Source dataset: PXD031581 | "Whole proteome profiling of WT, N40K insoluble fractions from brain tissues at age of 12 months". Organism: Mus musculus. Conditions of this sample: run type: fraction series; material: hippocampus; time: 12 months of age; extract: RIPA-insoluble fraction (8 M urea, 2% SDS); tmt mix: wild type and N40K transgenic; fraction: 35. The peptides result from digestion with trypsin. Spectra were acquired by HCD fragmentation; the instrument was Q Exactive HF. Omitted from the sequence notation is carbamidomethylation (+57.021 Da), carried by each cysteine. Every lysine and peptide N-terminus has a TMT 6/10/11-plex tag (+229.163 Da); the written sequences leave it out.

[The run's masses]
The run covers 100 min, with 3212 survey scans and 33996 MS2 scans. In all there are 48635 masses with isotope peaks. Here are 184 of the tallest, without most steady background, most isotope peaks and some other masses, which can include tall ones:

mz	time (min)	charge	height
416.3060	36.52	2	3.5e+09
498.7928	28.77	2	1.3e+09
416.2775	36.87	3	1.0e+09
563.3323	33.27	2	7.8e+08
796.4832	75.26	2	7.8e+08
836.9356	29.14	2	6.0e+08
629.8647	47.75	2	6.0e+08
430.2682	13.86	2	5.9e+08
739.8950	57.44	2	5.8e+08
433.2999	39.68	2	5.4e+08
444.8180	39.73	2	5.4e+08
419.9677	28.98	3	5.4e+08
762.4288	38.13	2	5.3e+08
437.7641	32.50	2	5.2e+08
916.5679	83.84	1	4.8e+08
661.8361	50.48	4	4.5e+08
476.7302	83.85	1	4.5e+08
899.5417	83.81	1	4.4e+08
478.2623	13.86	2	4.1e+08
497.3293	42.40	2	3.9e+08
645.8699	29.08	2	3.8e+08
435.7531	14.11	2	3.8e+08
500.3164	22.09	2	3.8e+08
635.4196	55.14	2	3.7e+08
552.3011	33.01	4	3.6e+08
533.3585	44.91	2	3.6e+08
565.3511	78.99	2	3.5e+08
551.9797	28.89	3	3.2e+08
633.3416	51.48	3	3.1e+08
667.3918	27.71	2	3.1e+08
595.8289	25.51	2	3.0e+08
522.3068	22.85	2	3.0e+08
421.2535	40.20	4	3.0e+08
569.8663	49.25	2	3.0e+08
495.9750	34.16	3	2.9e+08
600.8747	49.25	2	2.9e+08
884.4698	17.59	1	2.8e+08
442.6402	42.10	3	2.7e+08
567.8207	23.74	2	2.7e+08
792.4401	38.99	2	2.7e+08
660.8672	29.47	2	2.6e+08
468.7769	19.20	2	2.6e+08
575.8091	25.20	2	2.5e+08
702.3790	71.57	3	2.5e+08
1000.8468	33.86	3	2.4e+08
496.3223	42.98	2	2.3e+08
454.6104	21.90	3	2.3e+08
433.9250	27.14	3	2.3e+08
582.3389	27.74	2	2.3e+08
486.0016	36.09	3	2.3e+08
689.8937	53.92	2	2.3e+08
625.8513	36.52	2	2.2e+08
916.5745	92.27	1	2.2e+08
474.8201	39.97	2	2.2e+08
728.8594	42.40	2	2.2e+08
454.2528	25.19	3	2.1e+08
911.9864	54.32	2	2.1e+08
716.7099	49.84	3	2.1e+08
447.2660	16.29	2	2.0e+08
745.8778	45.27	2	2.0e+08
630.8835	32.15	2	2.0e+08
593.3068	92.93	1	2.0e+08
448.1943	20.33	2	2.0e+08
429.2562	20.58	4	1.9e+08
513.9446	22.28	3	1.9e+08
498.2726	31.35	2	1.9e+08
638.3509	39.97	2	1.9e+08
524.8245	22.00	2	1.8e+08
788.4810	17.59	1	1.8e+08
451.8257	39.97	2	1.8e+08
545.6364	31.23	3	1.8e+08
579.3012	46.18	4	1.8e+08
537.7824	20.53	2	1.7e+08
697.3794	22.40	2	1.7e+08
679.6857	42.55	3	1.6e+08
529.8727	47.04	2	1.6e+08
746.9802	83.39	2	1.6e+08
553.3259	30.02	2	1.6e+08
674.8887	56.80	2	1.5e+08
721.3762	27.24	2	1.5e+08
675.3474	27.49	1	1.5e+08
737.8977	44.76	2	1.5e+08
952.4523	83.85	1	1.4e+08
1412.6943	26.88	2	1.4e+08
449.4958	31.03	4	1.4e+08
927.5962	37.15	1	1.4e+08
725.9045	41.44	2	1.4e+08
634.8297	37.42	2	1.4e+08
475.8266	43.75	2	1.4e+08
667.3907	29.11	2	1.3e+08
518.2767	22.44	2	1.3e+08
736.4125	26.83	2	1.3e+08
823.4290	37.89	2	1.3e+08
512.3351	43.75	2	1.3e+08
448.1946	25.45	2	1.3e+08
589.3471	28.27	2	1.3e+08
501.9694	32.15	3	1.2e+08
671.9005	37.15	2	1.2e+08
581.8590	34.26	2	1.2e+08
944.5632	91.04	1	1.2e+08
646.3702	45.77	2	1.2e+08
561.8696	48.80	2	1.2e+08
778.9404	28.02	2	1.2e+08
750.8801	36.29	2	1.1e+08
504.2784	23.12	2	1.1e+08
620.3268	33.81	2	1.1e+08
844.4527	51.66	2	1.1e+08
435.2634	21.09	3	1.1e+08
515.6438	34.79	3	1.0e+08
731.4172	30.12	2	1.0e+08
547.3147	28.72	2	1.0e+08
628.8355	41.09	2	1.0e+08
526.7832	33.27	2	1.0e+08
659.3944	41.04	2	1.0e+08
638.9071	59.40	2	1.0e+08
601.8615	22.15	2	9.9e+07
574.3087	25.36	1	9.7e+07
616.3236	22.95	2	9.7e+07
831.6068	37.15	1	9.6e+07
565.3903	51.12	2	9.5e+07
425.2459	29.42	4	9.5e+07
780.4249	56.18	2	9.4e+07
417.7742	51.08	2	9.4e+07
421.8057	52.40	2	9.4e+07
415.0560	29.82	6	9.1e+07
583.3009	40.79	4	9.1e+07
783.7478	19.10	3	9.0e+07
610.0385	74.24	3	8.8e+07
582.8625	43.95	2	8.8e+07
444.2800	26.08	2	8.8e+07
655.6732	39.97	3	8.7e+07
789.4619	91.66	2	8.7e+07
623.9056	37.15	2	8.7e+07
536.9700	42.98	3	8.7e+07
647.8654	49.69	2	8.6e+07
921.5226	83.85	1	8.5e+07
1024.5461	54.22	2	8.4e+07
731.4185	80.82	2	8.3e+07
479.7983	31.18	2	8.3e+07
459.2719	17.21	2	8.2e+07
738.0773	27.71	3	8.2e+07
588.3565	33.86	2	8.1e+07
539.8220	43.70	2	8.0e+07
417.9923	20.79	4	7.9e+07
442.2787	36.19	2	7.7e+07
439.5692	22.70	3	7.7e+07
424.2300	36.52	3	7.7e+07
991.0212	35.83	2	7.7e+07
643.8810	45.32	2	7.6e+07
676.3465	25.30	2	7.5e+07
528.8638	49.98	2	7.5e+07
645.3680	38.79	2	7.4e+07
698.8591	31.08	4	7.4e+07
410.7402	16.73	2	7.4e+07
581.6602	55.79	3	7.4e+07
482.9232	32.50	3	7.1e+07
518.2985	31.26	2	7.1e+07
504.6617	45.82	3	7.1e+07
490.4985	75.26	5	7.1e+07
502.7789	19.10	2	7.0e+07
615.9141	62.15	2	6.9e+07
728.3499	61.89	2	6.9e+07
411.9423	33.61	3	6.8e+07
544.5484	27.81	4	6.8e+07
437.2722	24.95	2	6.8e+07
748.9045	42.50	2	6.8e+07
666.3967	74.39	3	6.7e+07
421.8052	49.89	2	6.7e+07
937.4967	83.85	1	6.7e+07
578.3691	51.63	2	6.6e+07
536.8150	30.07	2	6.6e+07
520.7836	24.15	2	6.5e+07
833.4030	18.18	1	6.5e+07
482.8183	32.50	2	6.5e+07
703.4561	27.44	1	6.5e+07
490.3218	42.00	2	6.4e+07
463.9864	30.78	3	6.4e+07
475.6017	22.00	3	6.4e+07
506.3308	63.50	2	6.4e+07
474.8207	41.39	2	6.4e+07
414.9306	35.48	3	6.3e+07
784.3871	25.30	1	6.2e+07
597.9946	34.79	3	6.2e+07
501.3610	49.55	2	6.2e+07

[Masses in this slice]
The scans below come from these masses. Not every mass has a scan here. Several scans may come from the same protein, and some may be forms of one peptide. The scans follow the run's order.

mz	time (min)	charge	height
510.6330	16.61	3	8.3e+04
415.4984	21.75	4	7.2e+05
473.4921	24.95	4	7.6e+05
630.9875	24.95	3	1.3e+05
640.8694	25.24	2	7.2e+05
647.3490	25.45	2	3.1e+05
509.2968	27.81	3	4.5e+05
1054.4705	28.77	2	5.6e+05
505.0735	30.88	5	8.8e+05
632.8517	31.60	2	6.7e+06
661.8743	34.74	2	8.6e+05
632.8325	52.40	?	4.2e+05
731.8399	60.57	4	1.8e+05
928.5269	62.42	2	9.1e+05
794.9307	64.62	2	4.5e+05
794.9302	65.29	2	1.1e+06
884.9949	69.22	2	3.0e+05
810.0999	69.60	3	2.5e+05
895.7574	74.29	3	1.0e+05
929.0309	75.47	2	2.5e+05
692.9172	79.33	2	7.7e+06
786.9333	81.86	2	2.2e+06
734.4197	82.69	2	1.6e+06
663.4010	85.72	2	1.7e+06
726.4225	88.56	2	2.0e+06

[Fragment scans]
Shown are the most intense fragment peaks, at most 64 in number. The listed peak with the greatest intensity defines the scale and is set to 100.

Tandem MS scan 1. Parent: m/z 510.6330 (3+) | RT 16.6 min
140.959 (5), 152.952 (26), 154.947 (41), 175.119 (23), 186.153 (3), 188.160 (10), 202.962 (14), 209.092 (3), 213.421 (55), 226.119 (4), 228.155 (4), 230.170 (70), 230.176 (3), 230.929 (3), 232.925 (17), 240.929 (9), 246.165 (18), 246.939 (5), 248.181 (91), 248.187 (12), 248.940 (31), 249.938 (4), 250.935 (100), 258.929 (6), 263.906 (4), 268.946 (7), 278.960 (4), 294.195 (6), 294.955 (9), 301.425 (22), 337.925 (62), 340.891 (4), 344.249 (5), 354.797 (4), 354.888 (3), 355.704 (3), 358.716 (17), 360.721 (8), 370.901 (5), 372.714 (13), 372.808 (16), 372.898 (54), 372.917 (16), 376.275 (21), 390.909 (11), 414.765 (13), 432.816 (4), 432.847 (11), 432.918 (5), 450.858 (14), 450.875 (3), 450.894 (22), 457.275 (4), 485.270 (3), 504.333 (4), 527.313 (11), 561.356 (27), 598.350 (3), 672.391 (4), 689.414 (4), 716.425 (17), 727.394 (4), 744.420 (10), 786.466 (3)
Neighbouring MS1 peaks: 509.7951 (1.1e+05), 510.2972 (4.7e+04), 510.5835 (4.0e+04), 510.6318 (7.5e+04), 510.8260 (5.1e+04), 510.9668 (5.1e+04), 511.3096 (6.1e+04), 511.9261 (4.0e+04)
Fragment matches:
230.170	whole tag
372.714	b5^2
376.275	y1
485.270	b7^2
504.333	y2
527.313	b3-17
561.356	y3
598.350	b4-17
672.391	y4-17
689.414	y4
716.425	a5
727.394	b5-17
744.420	b5
786.466	y5
ID: RGTAEPQGQK
Assignment confidence: 90%

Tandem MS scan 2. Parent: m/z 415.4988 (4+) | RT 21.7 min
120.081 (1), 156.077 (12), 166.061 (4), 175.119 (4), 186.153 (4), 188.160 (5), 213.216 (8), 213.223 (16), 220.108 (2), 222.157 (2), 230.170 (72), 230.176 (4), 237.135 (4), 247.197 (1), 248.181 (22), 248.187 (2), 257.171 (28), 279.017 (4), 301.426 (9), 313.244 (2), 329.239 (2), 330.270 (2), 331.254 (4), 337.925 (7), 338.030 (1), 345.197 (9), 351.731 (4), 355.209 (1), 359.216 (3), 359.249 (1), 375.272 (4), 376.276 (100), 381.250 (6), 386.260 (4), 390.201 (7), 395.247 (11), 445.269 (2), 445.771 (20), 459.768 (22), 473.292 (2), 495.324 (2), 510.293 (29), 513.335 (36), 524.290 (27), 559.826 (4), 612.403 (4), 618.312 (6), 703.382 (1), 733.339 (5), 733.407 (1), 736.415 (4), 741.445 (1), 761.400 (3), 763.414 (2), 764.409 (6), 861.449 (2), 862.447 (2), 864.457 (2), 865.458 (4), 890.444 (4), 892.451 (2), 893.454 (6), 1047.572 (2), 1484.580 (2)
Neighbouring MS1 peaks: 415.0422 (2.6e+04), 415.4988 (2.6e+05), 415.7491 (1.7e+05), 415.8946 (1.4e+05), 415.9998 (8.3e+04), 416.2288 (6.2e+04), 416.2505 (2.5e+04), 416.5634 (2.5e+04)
Fragment matches:
230.170	whole tag
237.135	internal VH
257.171	y2^2
345.197	b1
351.731	b2^2
359.249	y1-17
376.276	y1
395.247	b3^2
459.768	b4^2
495.324	y2-18
513.335	y2
524.290	b5^2
612.403	y3
703.382	internal KSEE
741.445	y4
1047.572	b5
ID: DKSEEVHK
Assignment confidence: 99%

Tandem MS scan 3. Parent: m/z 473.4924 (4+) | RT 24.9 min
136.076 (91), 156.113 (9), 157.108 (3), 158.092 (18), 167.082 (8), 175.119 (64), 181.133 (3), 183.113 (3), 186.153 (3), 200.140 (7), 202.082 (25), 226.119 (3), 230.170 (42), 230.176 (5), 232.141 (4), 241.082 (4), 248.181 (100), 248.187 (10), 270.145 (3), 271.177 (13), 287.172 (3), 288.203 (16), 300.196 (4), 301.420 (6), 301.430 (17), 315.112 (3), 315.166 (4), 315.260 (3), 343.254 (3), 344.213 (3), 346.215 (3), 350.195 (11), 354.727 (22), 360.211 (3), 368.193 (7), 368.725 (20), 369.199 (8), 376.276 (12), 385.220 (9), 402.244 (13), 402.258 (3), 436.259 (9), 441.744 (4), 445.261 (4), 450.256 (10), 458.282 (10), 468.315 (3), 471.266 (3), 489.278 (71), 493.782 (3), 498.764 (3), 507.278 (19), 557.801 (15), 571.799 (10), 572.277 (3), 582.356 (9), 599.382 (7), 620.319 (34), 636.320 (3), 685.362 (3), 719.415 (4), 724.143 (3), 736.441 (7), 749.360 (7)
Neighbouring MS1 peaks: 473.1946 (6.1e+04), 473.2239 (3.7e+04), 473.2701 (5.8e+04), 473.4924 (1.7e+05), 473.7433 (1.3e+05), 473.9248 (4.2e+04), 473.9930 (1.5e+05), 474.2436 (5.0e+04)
Fragment matches:
136.076	imm. Y
157.108	y1-18
158.092	y1-17
175.119	y1
202.082	internal SN
230.170	whole tag
271.177	y2-17
288.203	y2
300.196	b3^2
315.166	internal SNL
360.211	b4-17^2
368.725	b4^2
385.220	y3-17
402.244	y3
441.744	b5-17^2
450.256	b5^2
468.315	b2-17
471.266	y4-18
489.278	y4
498.764	b6-17^2
507.278	b6^2
571.799	b7^2
582.356	b3-17
599.382	b3
620.319	y5
636.320	b8^2
719.415	b4-17
736.441	b4
749.360	y6
ID: VRNHYNEEMSNLR
Assignment confidence: 99%

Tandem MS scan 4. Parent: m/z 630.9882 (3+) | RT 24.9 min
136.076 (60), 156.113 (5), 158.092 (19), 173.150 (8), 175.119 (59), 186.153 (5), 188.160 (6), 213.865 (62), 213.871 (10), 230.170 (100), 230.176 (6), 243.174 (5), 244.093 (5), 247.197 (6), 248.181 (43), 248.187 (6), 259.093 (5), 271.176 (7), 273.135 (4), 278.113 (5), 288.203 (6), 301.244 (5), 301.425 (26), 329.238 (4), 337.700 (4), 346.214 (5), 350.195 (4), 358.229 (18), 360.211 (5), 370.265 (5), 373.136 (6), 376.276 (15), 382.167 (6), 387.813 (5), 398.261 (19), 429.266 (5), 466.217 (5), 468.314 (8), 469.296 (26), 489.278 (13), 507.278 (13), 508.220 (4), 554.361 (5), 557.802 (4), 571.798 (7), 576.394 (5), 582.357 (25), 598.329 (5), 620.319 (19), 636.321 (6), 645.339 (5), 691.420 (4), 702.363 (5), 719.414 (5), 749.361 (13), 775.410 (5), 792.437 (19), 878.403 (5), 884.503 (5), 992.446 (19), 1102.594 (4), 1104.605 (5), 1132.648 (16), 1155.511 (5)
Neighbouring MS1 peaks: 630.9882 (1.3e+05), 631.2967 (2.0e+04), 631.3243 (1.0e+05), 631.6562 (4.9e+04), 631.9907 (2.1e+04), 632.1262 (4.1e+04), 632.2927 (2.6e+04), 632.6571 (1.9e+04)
Same neutral mass as scan 3, at another charge and at about the same time. Shared peaks include scan 3's b6^2, b7^2, b8^2, y1, y2, y4, y5 and y6.
Fragment matches:
136.076	imm. Y
158.092	y1-17
175.119	y1
230.170	whole tag
243.174	b2^2
271.176	y2-17
288.203	y2
301.244	a1
329.238	b1
360.211	b4-17^2
373.136	internal NEE
468.314	b2-17
489.278	y4
507.278	b6^2
571.798	b7^2
582.357	b3-17
620.319	y5
636.321	b8^2
719.414	b4-17
749.361	y6
878.403	y7
992.446	y8
1155.511	y9
ID: VRNHYNEEMSNLR
Assignment confidence: 99%

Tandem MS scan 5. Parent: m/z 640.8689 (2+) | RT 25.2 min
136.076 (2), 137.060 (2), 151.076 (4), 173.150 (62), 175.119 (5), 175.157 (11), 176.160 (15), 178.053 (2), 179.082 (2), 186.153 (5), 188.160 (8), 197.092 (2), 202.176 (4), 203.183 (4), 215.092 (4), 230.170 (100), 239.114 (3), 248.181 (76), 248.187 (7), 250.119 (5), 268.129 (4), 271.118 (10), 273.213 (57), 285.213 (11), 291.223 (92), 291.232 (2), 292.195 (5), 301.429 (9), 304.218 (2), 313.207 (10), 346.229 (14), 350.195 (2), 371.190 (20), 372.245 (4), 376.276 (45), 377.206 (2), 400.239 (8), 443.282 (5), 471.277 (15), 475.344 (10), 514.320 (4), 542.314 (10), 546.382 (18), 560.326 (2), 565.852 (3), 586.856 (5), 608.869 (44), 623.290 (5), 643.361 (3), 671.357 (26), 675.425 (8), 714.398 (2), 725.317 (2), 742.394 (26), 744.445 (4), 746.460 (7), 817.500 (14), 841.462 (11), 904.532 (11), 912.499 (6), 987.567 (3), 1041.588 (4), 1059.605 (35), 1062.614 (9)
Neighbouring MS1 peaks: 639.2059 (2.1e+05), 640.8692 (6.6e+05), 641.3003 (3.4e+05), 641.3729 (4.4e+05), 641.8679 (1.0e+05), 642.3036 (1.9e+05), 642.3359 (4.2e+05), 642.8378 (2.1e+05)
Fragment matches:
230.170	whole tag
376.276	y1
377.206	b1
400.239	b2-64
471.277	b3-64
475.344	y2
542.314	b4-64
546.382	y3
608.869	prec-64^2
671.357	b5-64
675.425	y4
742.394	b6-64
746.460	y5
817.500	y6
841.462	b7-64
904.532	y7
ID: M[+15.9949]SAAEAVK
Assignment confidence: 90%

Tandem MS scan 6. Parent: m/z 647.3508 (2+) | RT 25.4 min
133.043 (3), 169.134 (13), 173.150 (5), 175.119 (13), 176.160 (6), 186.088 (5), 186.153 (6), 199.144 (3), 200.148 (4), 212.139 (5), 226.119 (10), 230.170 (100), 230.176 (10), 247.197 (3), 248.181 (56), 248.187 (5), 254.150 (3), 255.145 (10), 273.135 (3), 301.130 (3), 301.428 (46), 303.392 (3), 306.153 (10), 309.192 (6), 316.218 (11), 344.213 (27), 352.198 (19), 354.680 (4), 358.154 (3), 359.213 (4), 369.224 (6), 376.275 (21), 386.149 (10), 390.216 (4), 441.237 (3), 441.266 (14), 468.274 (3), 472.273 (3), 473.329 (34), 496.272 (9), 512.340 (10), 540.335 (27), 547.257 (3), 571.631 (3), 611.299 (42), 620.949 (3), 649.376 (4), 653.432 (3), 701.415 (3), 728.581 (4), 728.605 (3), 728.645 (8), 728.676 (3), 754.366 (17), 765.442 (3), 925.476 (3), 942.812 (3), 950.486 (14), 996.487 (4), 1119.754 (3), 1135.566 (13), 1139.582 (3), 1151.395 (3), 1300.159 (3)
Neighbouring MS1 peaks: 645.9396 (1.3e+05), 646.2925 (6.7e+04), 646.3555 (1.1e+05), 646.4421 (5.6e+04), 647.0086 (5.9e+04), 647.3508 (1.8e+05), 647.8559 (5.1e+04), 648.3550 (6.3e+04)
Fragment matches:
133.043	imm. C(cam)
175.119	y1
230.170	whole tag
255.145	y2-17
316.218	a1
344.213	b1
352.198	y3-17
369.224	y3
386.149	internal PQC
441.266	b2
512.340	a3
540.335	b3
754.366	y6
765.442	b5
925.476	b6
950.486	y8
ID: NPVPQCPPR
Assignment confidence: 99%

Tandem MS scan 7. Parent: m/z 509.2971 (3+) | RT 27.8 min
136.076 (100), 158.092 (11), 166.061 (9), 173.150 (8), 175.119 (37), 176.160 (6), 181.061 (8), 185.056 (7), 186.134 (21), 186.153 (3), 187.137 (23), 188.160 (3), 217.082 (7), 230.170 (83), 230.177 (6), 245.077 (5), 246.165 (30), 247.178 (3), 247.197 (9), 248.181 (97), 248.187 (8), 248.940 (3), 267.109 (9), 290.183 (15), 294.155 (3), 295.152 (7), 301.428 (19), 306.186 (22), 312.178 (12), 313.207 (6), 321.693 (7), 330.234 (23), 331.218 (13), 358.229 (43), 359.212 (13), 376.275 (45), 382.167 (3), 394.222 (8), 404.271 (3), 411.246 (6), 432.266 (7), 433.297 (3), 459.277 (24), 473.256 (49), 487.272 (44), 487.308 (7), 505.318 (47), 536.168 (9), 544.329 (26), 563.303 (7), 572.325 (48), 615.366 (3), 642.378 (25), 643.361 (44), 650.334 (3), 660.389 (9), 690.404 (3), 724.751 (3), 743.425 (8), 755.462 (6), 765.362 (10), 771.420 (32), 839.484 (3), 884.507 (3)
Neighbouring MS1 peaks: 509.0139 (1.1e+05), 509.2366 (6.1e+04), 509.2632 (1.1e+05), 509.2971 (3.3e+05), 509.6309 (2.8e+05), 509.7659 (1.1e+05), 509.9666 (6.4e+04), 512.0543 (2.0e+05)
Fragment matches:
230.170	whole tag
321.693	y3^2
331.218	a1
359.212	b1
376.275	y1
473.256	b2
487.308	y2-18
505.318	y2
544.329	a3
572.325	b3
615.366	a4
642.378	y3
643.361	b4
743.425	a5
755.462	y4
771.420	b5
884.507	b6
ID: ENVAQLHEK
Assignment confidence: 99%

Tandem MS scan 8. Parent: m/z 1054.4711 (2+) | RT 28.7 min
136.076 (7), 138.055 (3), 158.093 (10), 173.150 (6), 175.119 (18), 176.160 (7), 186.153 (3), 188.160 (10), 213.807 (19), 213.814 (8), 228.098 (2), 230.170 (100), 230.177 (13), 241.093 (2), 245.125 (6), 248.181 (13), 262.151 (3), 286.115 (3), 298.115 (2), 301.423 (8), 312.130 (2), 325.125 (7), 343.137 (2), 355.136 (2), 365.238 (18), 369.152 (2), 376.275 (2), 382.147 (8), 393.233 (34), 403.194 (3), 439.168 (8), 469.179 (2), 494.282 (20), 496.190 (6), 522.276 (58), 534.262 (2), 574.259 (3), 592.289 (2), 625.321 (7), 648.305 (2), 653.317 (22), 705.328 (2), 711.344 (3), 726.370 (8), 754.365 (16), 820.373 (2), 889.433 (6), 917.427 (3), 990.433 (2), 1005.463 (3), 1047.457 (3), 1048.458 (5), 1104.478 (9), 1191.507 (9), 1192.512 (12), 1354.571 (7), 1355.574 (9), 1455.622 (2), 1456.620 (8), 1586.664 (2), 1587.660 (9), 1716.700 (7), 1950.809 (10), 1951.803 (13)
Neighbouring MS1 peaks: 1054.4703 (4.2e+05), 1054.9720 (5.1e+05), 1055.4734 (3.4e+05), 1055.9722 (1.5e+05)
Fragment matches:
136.076	imm. Y
158.093	y1-17
175.119	y1
230.170	whole tag
245.125	y2-17
262.151	y2
365.238	a1
393.233	b1
403.194	y4-17
494.282	a2
522.276	b2
534.262	y6
574.259	y7-17
625.321	a3
648.305	y8
653.317	b3
705.328	y9
726.370	a4
754.365	b4
889.433	a5
917.427	b5
990.433	y14
1047.457	y15
1104.478	y16
1191.507	y17
1192.512	y17 13C
1354.571	y18
1355.574	y18 13C
1455.622	y19
1586.664	y20
ID: YEMTYSGGGGGGGGGGGGGTSR
Assignment confidence: 99%

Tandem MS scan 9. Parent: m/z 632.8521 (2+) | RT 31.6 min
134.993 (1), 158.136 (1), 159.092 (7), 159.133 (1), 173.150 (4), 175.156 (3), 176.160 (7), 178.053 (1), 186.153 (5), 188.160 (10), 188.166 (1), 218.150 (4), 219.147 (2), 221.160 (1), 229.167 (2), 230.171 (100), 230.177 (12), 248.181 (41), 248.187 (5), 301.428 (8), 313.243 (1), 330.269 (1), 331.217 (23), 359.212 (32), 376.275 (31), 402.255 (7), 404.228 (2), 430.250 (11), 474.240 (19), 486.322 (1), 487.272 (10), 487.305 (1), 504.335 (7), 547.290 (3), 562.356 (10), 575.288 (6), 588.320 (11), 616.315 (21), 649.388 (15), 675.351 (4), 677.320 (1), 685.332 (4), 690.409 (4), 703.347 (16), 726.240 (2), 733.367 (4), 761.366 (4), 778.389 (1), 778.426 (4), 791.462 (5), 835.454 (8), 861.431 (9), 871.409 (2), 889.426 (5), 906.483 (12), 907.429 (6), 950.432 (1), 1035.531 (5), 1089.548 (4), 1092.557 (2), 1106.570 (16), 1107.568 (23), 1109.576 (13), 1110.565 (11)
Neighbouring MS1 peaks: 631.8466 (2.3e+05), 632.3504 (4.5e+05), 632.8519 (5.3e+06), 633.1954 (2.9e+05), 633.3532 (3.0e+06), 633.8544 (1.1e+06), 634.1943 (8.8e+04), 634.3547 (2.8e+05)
Fragment matches:
159.092	imm. W
230.171	whole tag
331.217	a1
359.212	b1
376.275	y1
402.255	a2
430.250	b2
487.272	b3
562.356	y2
588.320	a4
616.315	b4
649.388	y3
675.351	a5
685.332	b5-18
703.347	b5
778.426	y4
835.454	y5
861.431	a6
871.409	b6-18
889.426	b6
906.483	y6
ID: EAGESWK
Assignment confidence: 99%

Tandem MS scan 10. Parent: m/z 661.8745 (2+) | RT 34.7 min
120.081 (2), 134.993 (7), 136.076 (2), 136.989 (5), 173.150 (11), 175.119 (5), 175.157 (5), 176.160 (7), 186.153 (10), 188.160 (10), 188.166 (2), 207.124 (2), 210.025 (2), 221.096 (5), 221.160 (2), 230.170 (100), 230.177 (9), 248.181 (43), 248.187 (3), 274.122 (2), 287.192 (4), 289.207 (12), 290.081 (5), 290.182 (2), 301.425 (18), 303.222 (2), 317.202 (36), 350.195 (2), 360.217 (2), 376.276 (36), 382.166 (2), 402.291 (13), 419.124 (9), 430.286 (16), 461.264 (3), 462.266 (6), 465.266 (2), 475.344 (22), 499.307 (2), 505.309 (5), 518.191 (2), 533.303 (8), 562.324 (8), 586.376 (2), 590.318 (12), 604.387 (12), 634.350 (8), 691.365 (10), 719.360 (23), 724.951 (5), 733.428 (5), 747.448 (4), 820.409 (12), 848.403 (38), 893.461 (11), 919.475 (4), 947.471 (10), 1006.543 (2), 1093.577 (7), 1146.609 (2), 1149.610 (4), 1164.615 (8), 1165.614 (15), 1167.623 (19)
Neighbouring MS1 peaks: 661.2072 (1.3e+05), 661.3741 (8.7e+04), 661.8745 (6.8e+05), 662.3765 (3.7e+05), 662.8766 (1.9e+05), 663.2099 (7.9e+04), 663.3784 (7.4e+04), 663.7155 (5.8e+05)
Fragment matches:
230.170	whole tag
289.207	a1
317.202	b1
376.276	y1
402.291	a2
419.124	internal CEE
430.286	b2
475.344	y2
518.191	internal CEEV
562.324	a3
586.376	y3-18
590.318	b3
604.387	y3
691.365	a4
719.360	b4
733.428	y4
820.409	a5
848.403	b5
893.461	y5
919.475	a6
947.471	b6
1006.543	y6
ID: SLCEEVK
Assignment confidence: 99%

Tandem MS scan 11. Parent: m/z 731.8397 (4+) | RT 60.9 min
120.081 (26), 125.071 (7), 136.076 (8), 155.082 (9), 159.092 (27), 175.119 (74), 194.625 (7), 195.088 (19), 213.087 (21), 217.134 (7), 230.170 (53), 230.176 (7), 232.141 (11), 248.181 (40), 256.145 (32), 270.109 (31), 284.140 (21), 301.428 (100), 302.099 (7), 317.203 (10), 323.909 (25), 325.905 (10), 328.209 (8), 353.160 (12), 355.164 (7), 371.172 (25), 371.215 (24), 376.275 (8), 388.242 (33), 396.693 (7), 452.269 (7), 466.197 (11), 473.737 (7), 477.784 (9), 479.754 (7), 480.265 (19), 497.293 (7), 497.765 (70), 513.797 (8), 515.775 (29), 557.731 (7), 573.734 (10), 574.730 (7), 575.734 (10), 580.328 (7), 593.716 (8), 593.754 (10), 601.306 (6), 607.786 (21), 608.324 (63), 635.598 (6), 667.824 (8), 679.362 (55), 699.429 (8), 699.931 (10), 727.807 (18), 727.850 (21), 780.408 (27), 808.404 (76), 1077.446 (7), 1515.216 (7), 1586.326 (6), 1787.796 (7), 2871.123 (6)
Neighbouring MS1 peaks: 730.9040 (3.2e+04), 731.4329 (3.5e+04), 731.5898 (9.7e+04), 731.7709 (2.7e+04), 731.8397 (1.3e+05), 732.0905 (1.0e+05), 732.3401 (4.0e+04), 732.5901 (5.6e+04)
Fragment matches:
120.081	imm. F
136.076	imm. Y
159.092	imm. W
175.119	y1
194.625	y3^2
230.170	whole tag
270.109	internal GPD
302.099	internal GED
317.203	b1
353.160	internal PWS-18
371.172	internal PWS
371.215	y3-17
388.242	y3
396.693	y7^2
452.269	a2
480.265	b2
580.328	a3
607.786	b9^2
608.324	b3
679.362	b4
780.408	a5
808.404	b5
ID: SYQAEHGPDFPWSVGEDMSADGRR with an M+1 precursor
Assignment confidence: 90%

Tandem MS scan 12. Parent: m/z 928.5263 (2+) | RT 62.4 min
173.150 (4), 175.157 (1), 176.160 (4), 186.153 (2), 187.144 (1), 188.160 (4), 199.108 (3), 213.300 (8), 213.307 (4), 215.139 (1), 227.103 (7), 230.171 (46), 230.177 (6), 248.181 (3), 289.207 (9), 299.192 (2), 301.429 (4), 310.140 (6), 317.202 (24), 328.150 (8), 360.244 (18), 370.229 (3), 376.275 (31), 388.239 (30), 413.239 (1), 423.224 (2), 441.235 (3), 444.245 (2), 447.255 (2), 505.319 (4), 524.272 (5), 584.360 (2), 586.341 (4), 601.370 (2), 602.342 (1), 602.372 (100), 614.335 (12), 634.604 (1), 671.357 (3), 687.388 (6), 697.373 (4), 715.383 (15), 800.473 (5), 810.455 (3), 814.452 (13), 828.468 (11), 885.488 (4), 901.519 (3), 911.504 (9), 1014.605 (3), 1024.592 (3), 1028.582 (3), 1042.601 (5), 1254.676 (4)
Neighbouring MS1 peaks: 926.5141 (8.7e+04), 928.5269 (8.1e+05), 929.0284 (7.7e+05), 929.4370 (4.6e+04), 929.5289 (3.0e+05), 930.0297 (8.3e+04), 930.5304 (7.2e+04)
Fragment matches:
187.144	internal TL-28
199.108	internal PE-28
215.139	internal TL
227.103	internal PE
230.171	whole tag
289.207	a1
310.140	internal PDP
317.202	b1
328.150	internal PET
360.244	a2
370.229	b2-18
376.275	y1
388.239	b2
423.224	internal LPDP
441.235	internal PETL
505.319	y2
584.360	y3-18
586.341	a4
602.372	y3
614.335	b4
687.388	a5
697.373	b5-18
715.383	b5
800.473	a6
810.455	b6-18
814.452	y5
828.468	b6
911.504	b7-18
1014.605	a8
1024.592	b8-18
1028.582	y7
1042.601	b8
1254.676	b10
ID: SAPETLTLPDPEK
Assignment confidence: 99%

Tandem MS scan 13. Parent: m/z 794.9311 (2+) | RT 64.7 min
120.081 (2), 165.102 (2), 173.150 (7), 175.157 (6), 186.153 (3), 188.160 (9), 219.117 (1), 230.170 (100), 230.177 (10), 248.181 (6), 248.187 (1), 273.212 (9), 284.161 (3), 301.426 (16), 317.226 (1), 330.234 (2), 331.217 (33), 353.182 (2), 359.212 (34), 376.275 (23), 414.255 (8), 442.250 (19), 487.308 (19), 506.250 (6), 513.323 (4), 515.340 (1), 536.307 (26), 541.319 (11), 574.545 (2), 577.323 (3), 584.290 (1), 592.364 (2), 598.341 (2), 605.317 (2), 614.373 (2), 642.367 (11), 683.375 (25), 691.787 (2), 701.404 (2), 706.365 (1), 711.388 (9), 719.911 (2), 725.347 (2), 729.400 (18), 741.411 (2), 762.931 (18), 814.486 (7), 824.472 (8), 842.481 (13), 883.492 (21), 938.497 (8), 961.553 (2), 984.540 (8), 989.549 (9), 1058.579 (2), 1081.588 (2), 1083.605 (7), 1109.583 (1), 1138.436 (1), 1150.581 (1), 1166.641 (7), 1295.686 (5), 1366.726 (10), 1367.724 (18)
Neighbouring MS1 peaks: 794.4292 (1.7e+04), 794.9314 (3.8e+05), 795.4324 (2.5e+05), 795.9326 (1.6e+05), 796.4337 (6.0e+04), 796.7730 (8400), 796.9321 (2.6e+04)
Fragment matches:
120.081	imm. F
230.170	whole tag
331.217	a1
359.212	b1
376.275	y1
442.250	y5^2
506.250	b2
536.307	y2
541.319	b3-64
577.323	a3
605.317	b3
642.367	b4-64
683.375	y3
706.365	b4
729.400	b5-64
762.931	prec-64^2
842.481	b6-64
883.492	y5
984.540	y6
989.549	b7-64
1083.605	y7
1166.641	y8-64
ID: EM[+15.9949]VTSLFCK
Assignment confidence: 99%

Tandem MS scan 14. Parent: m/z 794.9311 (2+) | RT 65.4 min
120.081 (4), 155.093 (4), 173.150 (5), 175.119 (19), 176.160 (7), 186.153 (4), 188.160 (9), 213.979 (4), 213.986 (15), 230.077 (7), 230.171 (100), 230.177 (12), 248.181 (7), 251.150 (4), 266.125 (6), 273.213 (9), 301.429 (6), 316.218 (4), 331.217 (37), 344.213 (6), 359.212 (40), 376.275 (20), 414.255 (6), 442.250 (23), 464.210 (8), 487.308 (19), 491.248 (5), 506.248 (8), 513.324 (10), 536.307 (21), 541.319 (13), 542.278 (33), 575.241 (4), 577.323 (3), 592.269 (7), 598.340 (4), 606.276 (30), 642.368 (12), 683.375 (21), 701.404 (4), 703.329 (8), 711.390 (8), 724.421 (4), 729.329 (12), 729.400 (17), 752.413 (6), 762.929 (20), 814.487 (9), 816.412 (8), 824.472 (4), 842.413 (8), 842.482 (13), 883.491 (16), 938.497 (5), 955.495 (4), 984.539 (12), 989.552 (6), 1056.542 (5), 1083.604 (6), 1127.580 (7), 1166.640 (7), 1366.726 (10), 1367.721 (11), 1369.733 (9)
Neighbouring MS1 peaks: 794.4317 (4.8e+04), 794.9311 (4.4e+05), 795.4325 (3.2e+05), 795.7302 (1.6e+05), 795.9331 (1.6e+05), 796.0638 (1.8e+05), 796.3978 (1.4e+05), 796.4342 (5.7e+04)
The same precursor as scan 13. The peaks in common include that scan's b2, y1, y2, y3, y5, y5^2, y6 and y7.
Fragment matches:
120.081	imm. F
230.171	whole tag
331.217	a1
359.212	b1
376.275	y1
442.250	y5^2
506.248	b2
536.307	y2
541.319	b3-64
577.323	a3
642.368	b4-64
683.375	y3
729.400	b5-64
762.929	prec-64^2
842.482	b6-64
883.491	y5
984.539	y6
989.552	b7-64
1083.604	y7
1166.640	y8-64
ID: EM[+15.9949]VTSLFCK
Assignment confidence: 99%

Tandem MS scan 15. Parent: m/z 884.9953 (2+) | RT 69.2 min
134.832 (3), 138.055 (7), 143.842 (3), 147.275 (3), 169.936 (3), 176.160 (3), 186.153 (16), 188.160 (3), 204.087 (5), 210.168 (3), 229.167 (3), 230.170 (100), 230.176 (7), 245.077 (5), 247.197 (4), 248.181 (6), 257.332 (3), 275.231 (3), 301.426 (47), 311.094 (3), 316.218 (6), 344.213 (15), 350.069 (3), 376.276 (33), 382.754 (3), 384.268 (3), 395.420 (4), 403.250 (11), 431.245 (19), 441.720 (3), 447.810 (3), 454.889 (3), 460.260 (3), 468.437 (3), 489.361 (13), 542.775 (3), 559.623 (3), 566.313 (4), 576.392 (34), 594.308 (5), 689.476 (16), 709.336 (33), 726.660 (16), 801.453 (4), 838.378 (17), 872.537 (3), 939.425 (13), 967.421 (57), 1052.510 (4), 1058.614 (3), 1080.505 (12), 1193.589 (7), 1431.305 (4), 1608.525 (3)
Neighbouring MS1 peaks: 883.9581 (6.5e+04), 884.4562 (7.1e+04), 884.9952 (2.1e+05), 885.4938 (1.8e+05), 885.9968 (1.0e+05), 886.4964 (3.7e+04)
Fragment matches:
230.170	whole tag
245.077	internal DE
316.218	a1
344.213	b1
376.276	y1
403.250	a2
431.245	b2
489.361	y2
566.313	a3
576.392	y3
594.308	b3
689.476	y4
709.336	b4
838.378	b5
939.425	a6
967.421	b6
1052.510	a7
1080.505	b7
1193.589	b8
ID: NSYDEEIISLK
Assignment confidence: 99%

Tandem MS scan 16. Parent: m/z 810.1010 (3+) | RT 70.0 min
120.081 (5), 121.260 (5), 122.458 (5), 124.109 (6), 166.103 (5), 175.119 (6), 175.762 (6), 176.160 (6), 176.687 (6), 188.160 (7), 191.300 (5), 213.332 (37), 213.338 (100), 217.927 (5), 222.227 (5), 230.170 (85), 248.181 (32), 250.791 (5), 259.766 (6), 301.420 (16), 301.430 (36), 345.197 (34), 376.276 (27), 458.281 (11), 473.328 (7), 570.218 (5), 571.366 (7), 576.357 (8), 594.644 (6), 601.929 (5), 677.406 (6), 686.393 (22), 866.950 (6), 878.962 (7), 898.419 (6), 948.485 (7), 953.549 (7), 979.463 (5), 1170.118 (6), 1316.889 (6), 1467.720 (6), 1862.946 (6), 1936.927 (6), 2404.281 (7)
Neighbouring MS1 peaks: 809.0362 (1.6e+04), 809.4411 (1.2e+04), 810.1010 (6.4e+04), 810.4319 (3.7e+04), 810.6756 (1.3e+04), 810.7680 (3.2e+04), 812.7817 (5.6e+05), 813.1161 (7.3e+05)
Fragment matches:
120.081	imm. F
230.170	whole tag
345.197	b1
376.276	y1
458.281	b2
571.366	b3
576.357	y3
677.406	y4
686.393	b4
948.485	b6
953.549	y6
ID: DLIDFDDRQQIYTAEK
Assignment confidence: 99%

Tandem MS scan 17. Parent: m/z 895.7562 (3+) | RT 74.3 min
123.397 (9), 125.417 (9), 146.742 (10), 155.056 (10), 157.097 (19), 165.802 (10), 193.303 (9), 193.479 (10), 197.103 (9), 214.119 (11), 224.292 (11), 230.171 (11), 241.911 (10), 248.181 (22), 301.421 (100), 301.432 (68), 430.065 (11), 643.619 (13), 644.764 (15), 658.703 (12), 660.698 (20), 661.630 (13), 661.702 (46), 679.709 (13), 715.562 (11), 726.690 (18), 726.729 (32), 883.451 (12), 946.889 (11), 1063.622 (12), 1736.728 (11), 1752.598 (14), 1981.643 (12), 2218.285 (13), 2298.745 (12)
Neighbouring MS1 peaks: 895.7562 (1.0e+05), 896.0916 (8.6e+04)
Fragment matches: no ion series assigned
ID: unknown

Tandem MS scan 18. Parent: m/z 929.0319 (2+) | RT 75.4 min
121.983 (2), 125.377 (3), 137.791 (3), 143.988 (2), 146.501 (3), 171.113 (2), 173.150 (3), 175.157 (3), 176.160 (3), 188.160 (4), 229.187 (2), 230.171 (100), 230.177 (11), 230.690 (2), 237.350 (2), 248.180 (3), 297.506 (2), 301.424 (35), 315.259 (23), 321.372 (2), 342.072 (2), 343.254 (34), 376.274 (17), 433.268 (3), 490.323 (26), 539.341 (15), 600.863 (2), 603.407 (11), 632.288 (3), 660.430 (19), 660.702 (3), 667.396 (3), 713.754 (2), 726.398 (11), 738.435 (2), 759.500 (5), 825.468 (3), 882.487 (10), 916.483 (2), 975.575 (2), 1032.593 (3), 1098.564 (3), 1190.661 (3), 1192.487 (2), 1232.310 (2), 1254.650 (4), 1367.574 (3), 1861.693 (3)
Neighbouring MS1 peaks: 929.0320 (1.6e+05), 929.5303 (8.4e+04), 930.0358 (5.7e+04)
Fragment matches:
171.113	internal LG
230.171	whole tag
315.259	a1
343.254	b1
376.274	y1
490.323	b2
539.341	y2
603.407	b3
660.430	b4
667.396	y3
738.435	y4
759.500	b5
825.468	y5
882.487	y6
975.575	b7
1032.593	b8
1098.564	y8
1190.661	b10
1254.650	y10
ID: IFLGVSEGSAQYK
Assignment confidence: 99%

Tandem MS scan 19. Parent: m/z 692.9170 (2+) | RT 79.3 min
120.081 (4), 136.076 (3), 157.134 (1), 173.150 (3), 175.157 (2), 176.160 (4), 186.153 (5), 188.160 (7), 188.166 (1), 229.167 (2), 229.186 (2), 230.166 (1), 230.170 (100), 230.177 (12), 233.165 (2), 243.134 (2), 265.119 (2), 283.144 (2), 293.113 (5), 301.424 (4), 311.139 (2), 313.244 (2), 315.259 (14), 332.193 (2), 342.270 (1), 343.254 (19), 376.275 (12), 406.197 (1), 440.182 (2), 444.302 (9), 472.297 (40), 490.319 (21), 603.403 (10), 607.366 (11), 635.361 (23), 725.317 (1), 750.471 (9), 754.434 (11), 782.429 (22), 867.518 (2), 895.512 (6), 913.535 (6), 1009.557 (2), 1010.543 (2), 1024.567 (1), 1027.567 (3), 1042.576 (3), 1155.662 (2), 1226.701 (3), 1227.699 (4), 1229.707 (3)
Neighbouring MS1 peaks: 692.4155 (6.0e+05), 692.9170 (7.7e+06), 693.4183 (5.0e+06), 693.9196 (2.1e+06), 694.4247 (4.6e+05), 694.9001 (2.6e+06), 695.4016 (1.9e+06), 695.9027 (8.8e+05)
Fragment matches:
120.081	imm. F
136.076	imm. Y
230.170	whole tag
265.119	internal EY-28
283.144	internal YF-28
293.113	internal EY
311.139	internal YF
315.259	a1
343.254	b1
376.275	y1
440.182	internal EYF
444.302	a2
472.297	b2
490.319	y2
603.403	y3
607.366	a3
635.361	b3
750.471	y4
754.434	a4
782.429	b4
867.518	a5
895.512	b5
913.535	y5
1009.557	b6
1024.567	y6-18
1042.576	y6
ID: LEYFINK
Assignment confidence: 99%

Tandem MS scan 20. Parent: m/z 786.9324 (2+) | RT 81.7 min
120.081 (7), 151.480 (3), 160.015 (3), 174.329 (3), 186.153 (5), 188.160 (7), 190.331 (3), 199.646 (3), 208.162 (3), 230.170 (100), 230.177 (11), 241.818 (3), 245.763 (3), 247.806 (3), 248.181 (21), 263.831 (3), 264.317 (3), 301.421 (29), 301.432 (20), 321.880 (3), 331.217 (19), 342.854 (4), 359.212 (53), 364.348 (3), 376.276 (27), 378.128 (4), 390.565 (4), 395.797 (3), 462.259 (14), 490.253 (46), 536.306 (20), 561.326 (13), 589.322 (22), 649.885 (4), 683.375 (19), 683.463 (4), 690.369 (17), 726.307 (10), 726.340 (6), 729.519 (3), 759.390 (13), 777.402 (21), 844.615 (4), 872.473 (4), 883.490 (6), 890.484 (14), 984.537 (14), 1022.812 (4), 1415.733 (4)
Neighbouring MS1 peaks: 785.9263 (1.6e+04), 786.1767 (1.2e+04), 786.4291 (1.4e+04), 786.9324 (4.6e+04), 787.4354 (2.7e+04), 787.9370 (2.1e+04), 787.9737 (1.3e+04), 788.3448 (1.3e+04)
Against scan 13, the neutral mass is about 16.00 Da lighter. The peaks in common include scan 13's b1, y1, y2, y3, y5 and y6. Moved by the same mass: that scan's b2 to 490.253, b3 to 589.322, b4 to 690.369.
Fragment matches:
120.081	imm. F
230.170	whole tag
331.217	a1
359.212	b1
376.276	y1
462.259	a2
490.253	b2
536.306	y2
561.326	a3
589.322	b3
683.375	y3
690.369	b4
759.390	b5-18
777.402	b5
872.473	b6-18
883.490	y5
890.484	b6
984.537	y6
ID: EMVTSLFCK
Assignment confidence: 99%

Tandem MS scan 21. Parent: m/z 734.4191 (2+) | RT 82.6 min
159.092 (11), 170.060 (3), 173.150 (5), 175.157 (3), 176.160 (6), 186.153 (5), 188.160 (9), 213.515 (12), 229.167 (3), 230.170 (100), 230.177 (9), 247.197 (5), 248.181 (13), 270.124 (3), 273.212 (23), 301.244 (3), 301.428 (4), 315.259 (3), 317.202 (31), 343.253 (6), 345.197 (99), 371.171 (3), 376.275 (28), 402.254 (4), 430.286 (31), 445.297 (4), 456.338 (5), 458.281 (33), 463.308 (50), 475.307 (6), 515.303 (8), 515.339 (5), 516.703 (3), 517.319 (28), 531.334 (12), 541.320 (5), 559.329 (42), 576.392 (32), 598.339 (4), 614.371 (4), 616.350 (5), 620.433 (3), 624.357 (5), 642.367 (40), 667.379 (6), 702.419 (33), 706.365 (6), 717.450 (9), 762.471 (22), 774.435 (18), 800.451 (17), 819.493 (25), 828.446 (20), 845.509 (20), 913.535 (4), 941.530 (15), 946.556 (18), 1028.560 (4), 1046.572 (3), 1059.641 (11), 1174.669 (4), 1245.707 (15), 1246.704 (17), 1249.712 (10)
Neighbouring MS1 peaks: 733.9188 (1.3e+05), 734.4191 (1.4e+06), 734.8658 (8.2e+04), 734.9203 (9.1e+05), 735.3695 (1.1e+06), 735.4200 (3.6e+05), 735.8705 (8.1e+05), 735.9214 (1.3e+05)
Fragment matches:
159.092	imm. W
230.170	whole tag
317.202	a1
345.197	b1
376.275	y1
430.286	a2
445.297	y2-18
458.281	b2
463.308	y2
531.334	a3
541.320	b3-18
559.329	b3
576.392	y3
642.367	b4-64
702.419	prec-64^2
706.365	b4
762.471	y4
828.446	b5-64
845.509	y5-64
941.530	b6-64
946.556	y6-64
1028.560	b7-64
1059.641	y7-64
ID: DITM[+15.9949]WLSK
Assignment confidence: 99%

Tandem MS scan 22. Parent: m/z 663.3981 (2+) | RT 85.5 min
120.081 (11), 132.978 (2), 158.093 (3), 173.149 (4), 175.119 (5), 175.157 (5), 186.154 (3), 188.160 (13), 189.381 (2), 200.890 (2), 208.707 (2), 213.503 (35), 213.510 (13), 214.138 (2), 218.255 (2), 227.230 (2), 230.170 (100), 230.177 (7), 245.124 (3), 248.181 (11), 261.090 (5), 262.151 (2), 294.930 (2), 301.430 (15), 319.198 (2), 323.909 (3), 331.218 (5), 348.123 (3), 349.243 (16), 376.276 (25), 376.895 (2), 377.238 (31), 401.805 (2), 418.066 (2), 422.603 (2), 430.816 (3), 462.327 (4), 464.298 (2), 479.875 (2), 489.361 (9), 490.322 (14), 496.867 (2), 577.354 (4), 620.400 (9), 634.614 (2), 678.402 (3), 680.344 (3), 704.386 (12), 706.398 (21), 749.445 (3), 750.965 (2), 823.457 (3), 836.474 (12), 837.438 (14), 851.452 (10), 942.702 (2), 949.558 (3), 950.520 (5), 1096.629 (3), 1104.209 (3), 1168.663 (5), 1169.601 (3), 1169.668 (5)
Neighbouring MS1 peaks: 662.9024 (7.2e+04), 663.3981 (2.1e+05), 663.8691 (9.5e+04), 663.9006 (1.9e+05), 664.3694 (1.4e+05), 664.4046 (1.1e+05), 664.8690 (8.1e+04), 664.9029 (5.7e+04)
Fragment matches:
120.081	imm. F
230.170	whole tag
348.123	internal SEM
349.243	a1
376.276	y1
377.238	b1
462.327	a2
489.361	y2
490.322	b2
577.354	b3
620.400	y3
678.402	a4
706.398	b4
749.445	y4
836.474	y5
837.438	b5
949.558	y6
950.520	b6
ID: FLSEMLK
Assignment confidence: 99%

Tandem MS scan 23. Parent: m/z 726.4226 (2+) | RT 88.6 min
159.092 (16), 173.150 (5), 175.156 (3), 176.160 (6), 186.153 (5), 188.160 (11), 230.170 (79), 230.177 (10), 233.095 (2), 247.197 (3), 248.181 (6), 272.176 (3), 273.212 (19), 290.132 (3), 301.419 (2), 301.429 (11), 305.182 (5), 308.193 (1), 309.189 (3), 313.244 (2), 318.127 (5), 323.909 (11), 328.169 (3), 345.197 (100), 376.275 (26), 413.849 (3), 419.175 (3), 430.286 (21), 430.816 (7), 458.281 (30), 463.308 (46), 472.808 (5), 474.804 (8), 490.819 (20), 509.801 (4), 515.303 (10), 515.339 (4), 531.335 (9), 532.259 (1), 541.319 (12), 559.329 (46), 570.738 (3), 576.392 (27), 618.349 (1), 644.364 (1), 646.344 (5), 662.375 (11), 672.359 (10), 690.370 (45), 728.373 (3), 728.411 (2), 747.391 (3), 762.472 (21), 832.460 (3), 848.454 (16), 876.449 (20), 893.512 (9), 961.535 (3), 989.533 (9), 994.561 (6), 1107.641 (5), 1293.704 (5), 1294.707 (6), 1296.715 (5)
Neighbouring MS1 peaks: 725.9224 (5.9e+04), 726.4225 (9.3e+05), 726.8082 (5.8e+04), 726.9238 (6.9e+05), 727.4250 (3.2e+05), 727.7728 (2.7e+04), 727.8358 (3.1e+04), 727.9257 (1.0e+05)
Against scan 21, the neutral mass is about 15.99 Da lighter. The peaks in common include scan 21's b1, b2, b3, y1, y2, y3 and y4. Moved by the same mass: that scan's b4 to 690.370.
Fragment matches:
159.092	imm. W
230.170	whole tag
233.095	internal TM
290.132	internal MW-28
318.127	internal MW
345.197	b1
376.275	y1
419.175	internal TMW
430.286	a2
458.281	b2
463.308	y2
531.335	a3
532.259	internal ITMW
541.319	b3-18
559.329	b3
576.392	y3
662.375	a4
672.359	b4-18
690.370	b4
762.472	y4
848.454	a5
876.449	b5
893.512	y5
961.535	a6
989.533	b6
994.561	y6
1107.641	y7
ID: DITMWLSK
Assignment confidence: 99%

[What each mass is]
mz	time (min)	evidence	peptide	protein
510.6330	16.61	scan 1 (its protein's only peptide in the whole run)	RGTAEPQGQK	Abhd16a (rests on one peptide)
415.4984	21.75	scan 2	DKSEEVHK	Dsp
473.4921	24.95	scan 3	VRNHYNEEMSNLR	Dsp
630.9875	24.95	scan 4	VRNHYNEEMSNLR	Dsp
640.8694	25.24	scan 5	M[+15.9949]SAAEAVK	Dsp
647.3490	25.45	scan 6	NPVPQCPPR	Ryr2
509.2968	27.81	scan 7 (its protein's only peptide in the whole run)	ENVAQLHEK	Gbp7 (rests on one peptide)
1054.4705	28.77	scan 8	YEMTYSGGGGGGGGGGGGGTSR	Dsp
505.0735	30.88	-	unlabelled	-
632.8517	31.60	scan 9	EAGESWK	Ryr2
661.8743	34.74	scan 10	SLCEEVK	Dsp
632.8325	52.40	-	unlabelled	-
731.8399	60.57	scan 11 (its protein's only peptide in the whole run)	SYQAEHGPDFPWSVGEDMSADGRR with an M+1 precursor	Abhd16a (rests on one peptide)
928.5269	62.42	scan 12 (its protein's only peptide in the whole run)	SAPETLTLPDPEK	Pitpnc1 (rests on one peptide)
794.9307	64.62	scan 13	EM[+15.9949]VTSLFCK	Ryr2
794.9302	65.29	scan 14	EM[+15.9949]VTSLFCK	Ryr2
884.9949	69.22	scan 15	NSYDEEIISLK	Dsp
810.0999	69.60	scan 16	DLIDFDDRQQIYTAEK	Dsp
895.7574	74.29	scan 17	unlabelled	-
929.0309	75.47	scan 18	IFLGVSEGSAQYK	Ryr2
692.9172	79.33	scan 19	LEYFINK	Ryr2
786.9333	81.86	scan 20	EMVTSLFCK	Ryr2
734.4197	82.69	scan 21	DITM[+15.9949]WLSK	Ryr2
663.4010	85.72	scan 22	FLSEMLK	Dsp
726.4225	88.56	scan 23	DITMWLSK	Ryr2

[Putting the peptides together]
- Scans 1 and 11: 2 peptides of Phosphatidylserine lipase ABHD16A (Abhd16a, Q9Z1Q2). These scans cover residues 271-280 and 502-525 of its 558 residues.
- Scans 2, 3, 4, 5, 8, 10, 15, 16 and 22: 8 peptides of Desmoplakin (Dsp, E9Q557). These scans cover residues 28-49, 954-961, 1028-1034, 1207-1219, 1365-1375, 1416-1422, 2088-2103 and 2719-2726 of its 2883 residues.
- Scans 6, 9, 13, 14, 18, 19, 20, 21 and 23: 6 peptides of Ryanodine receptor 2 (Ryr2, E9Q401). These scans cover residues 521-527, 659-671, 1246-1253, 1578-1586, 2716-2722 and 3001-3009 of its 4966 residues.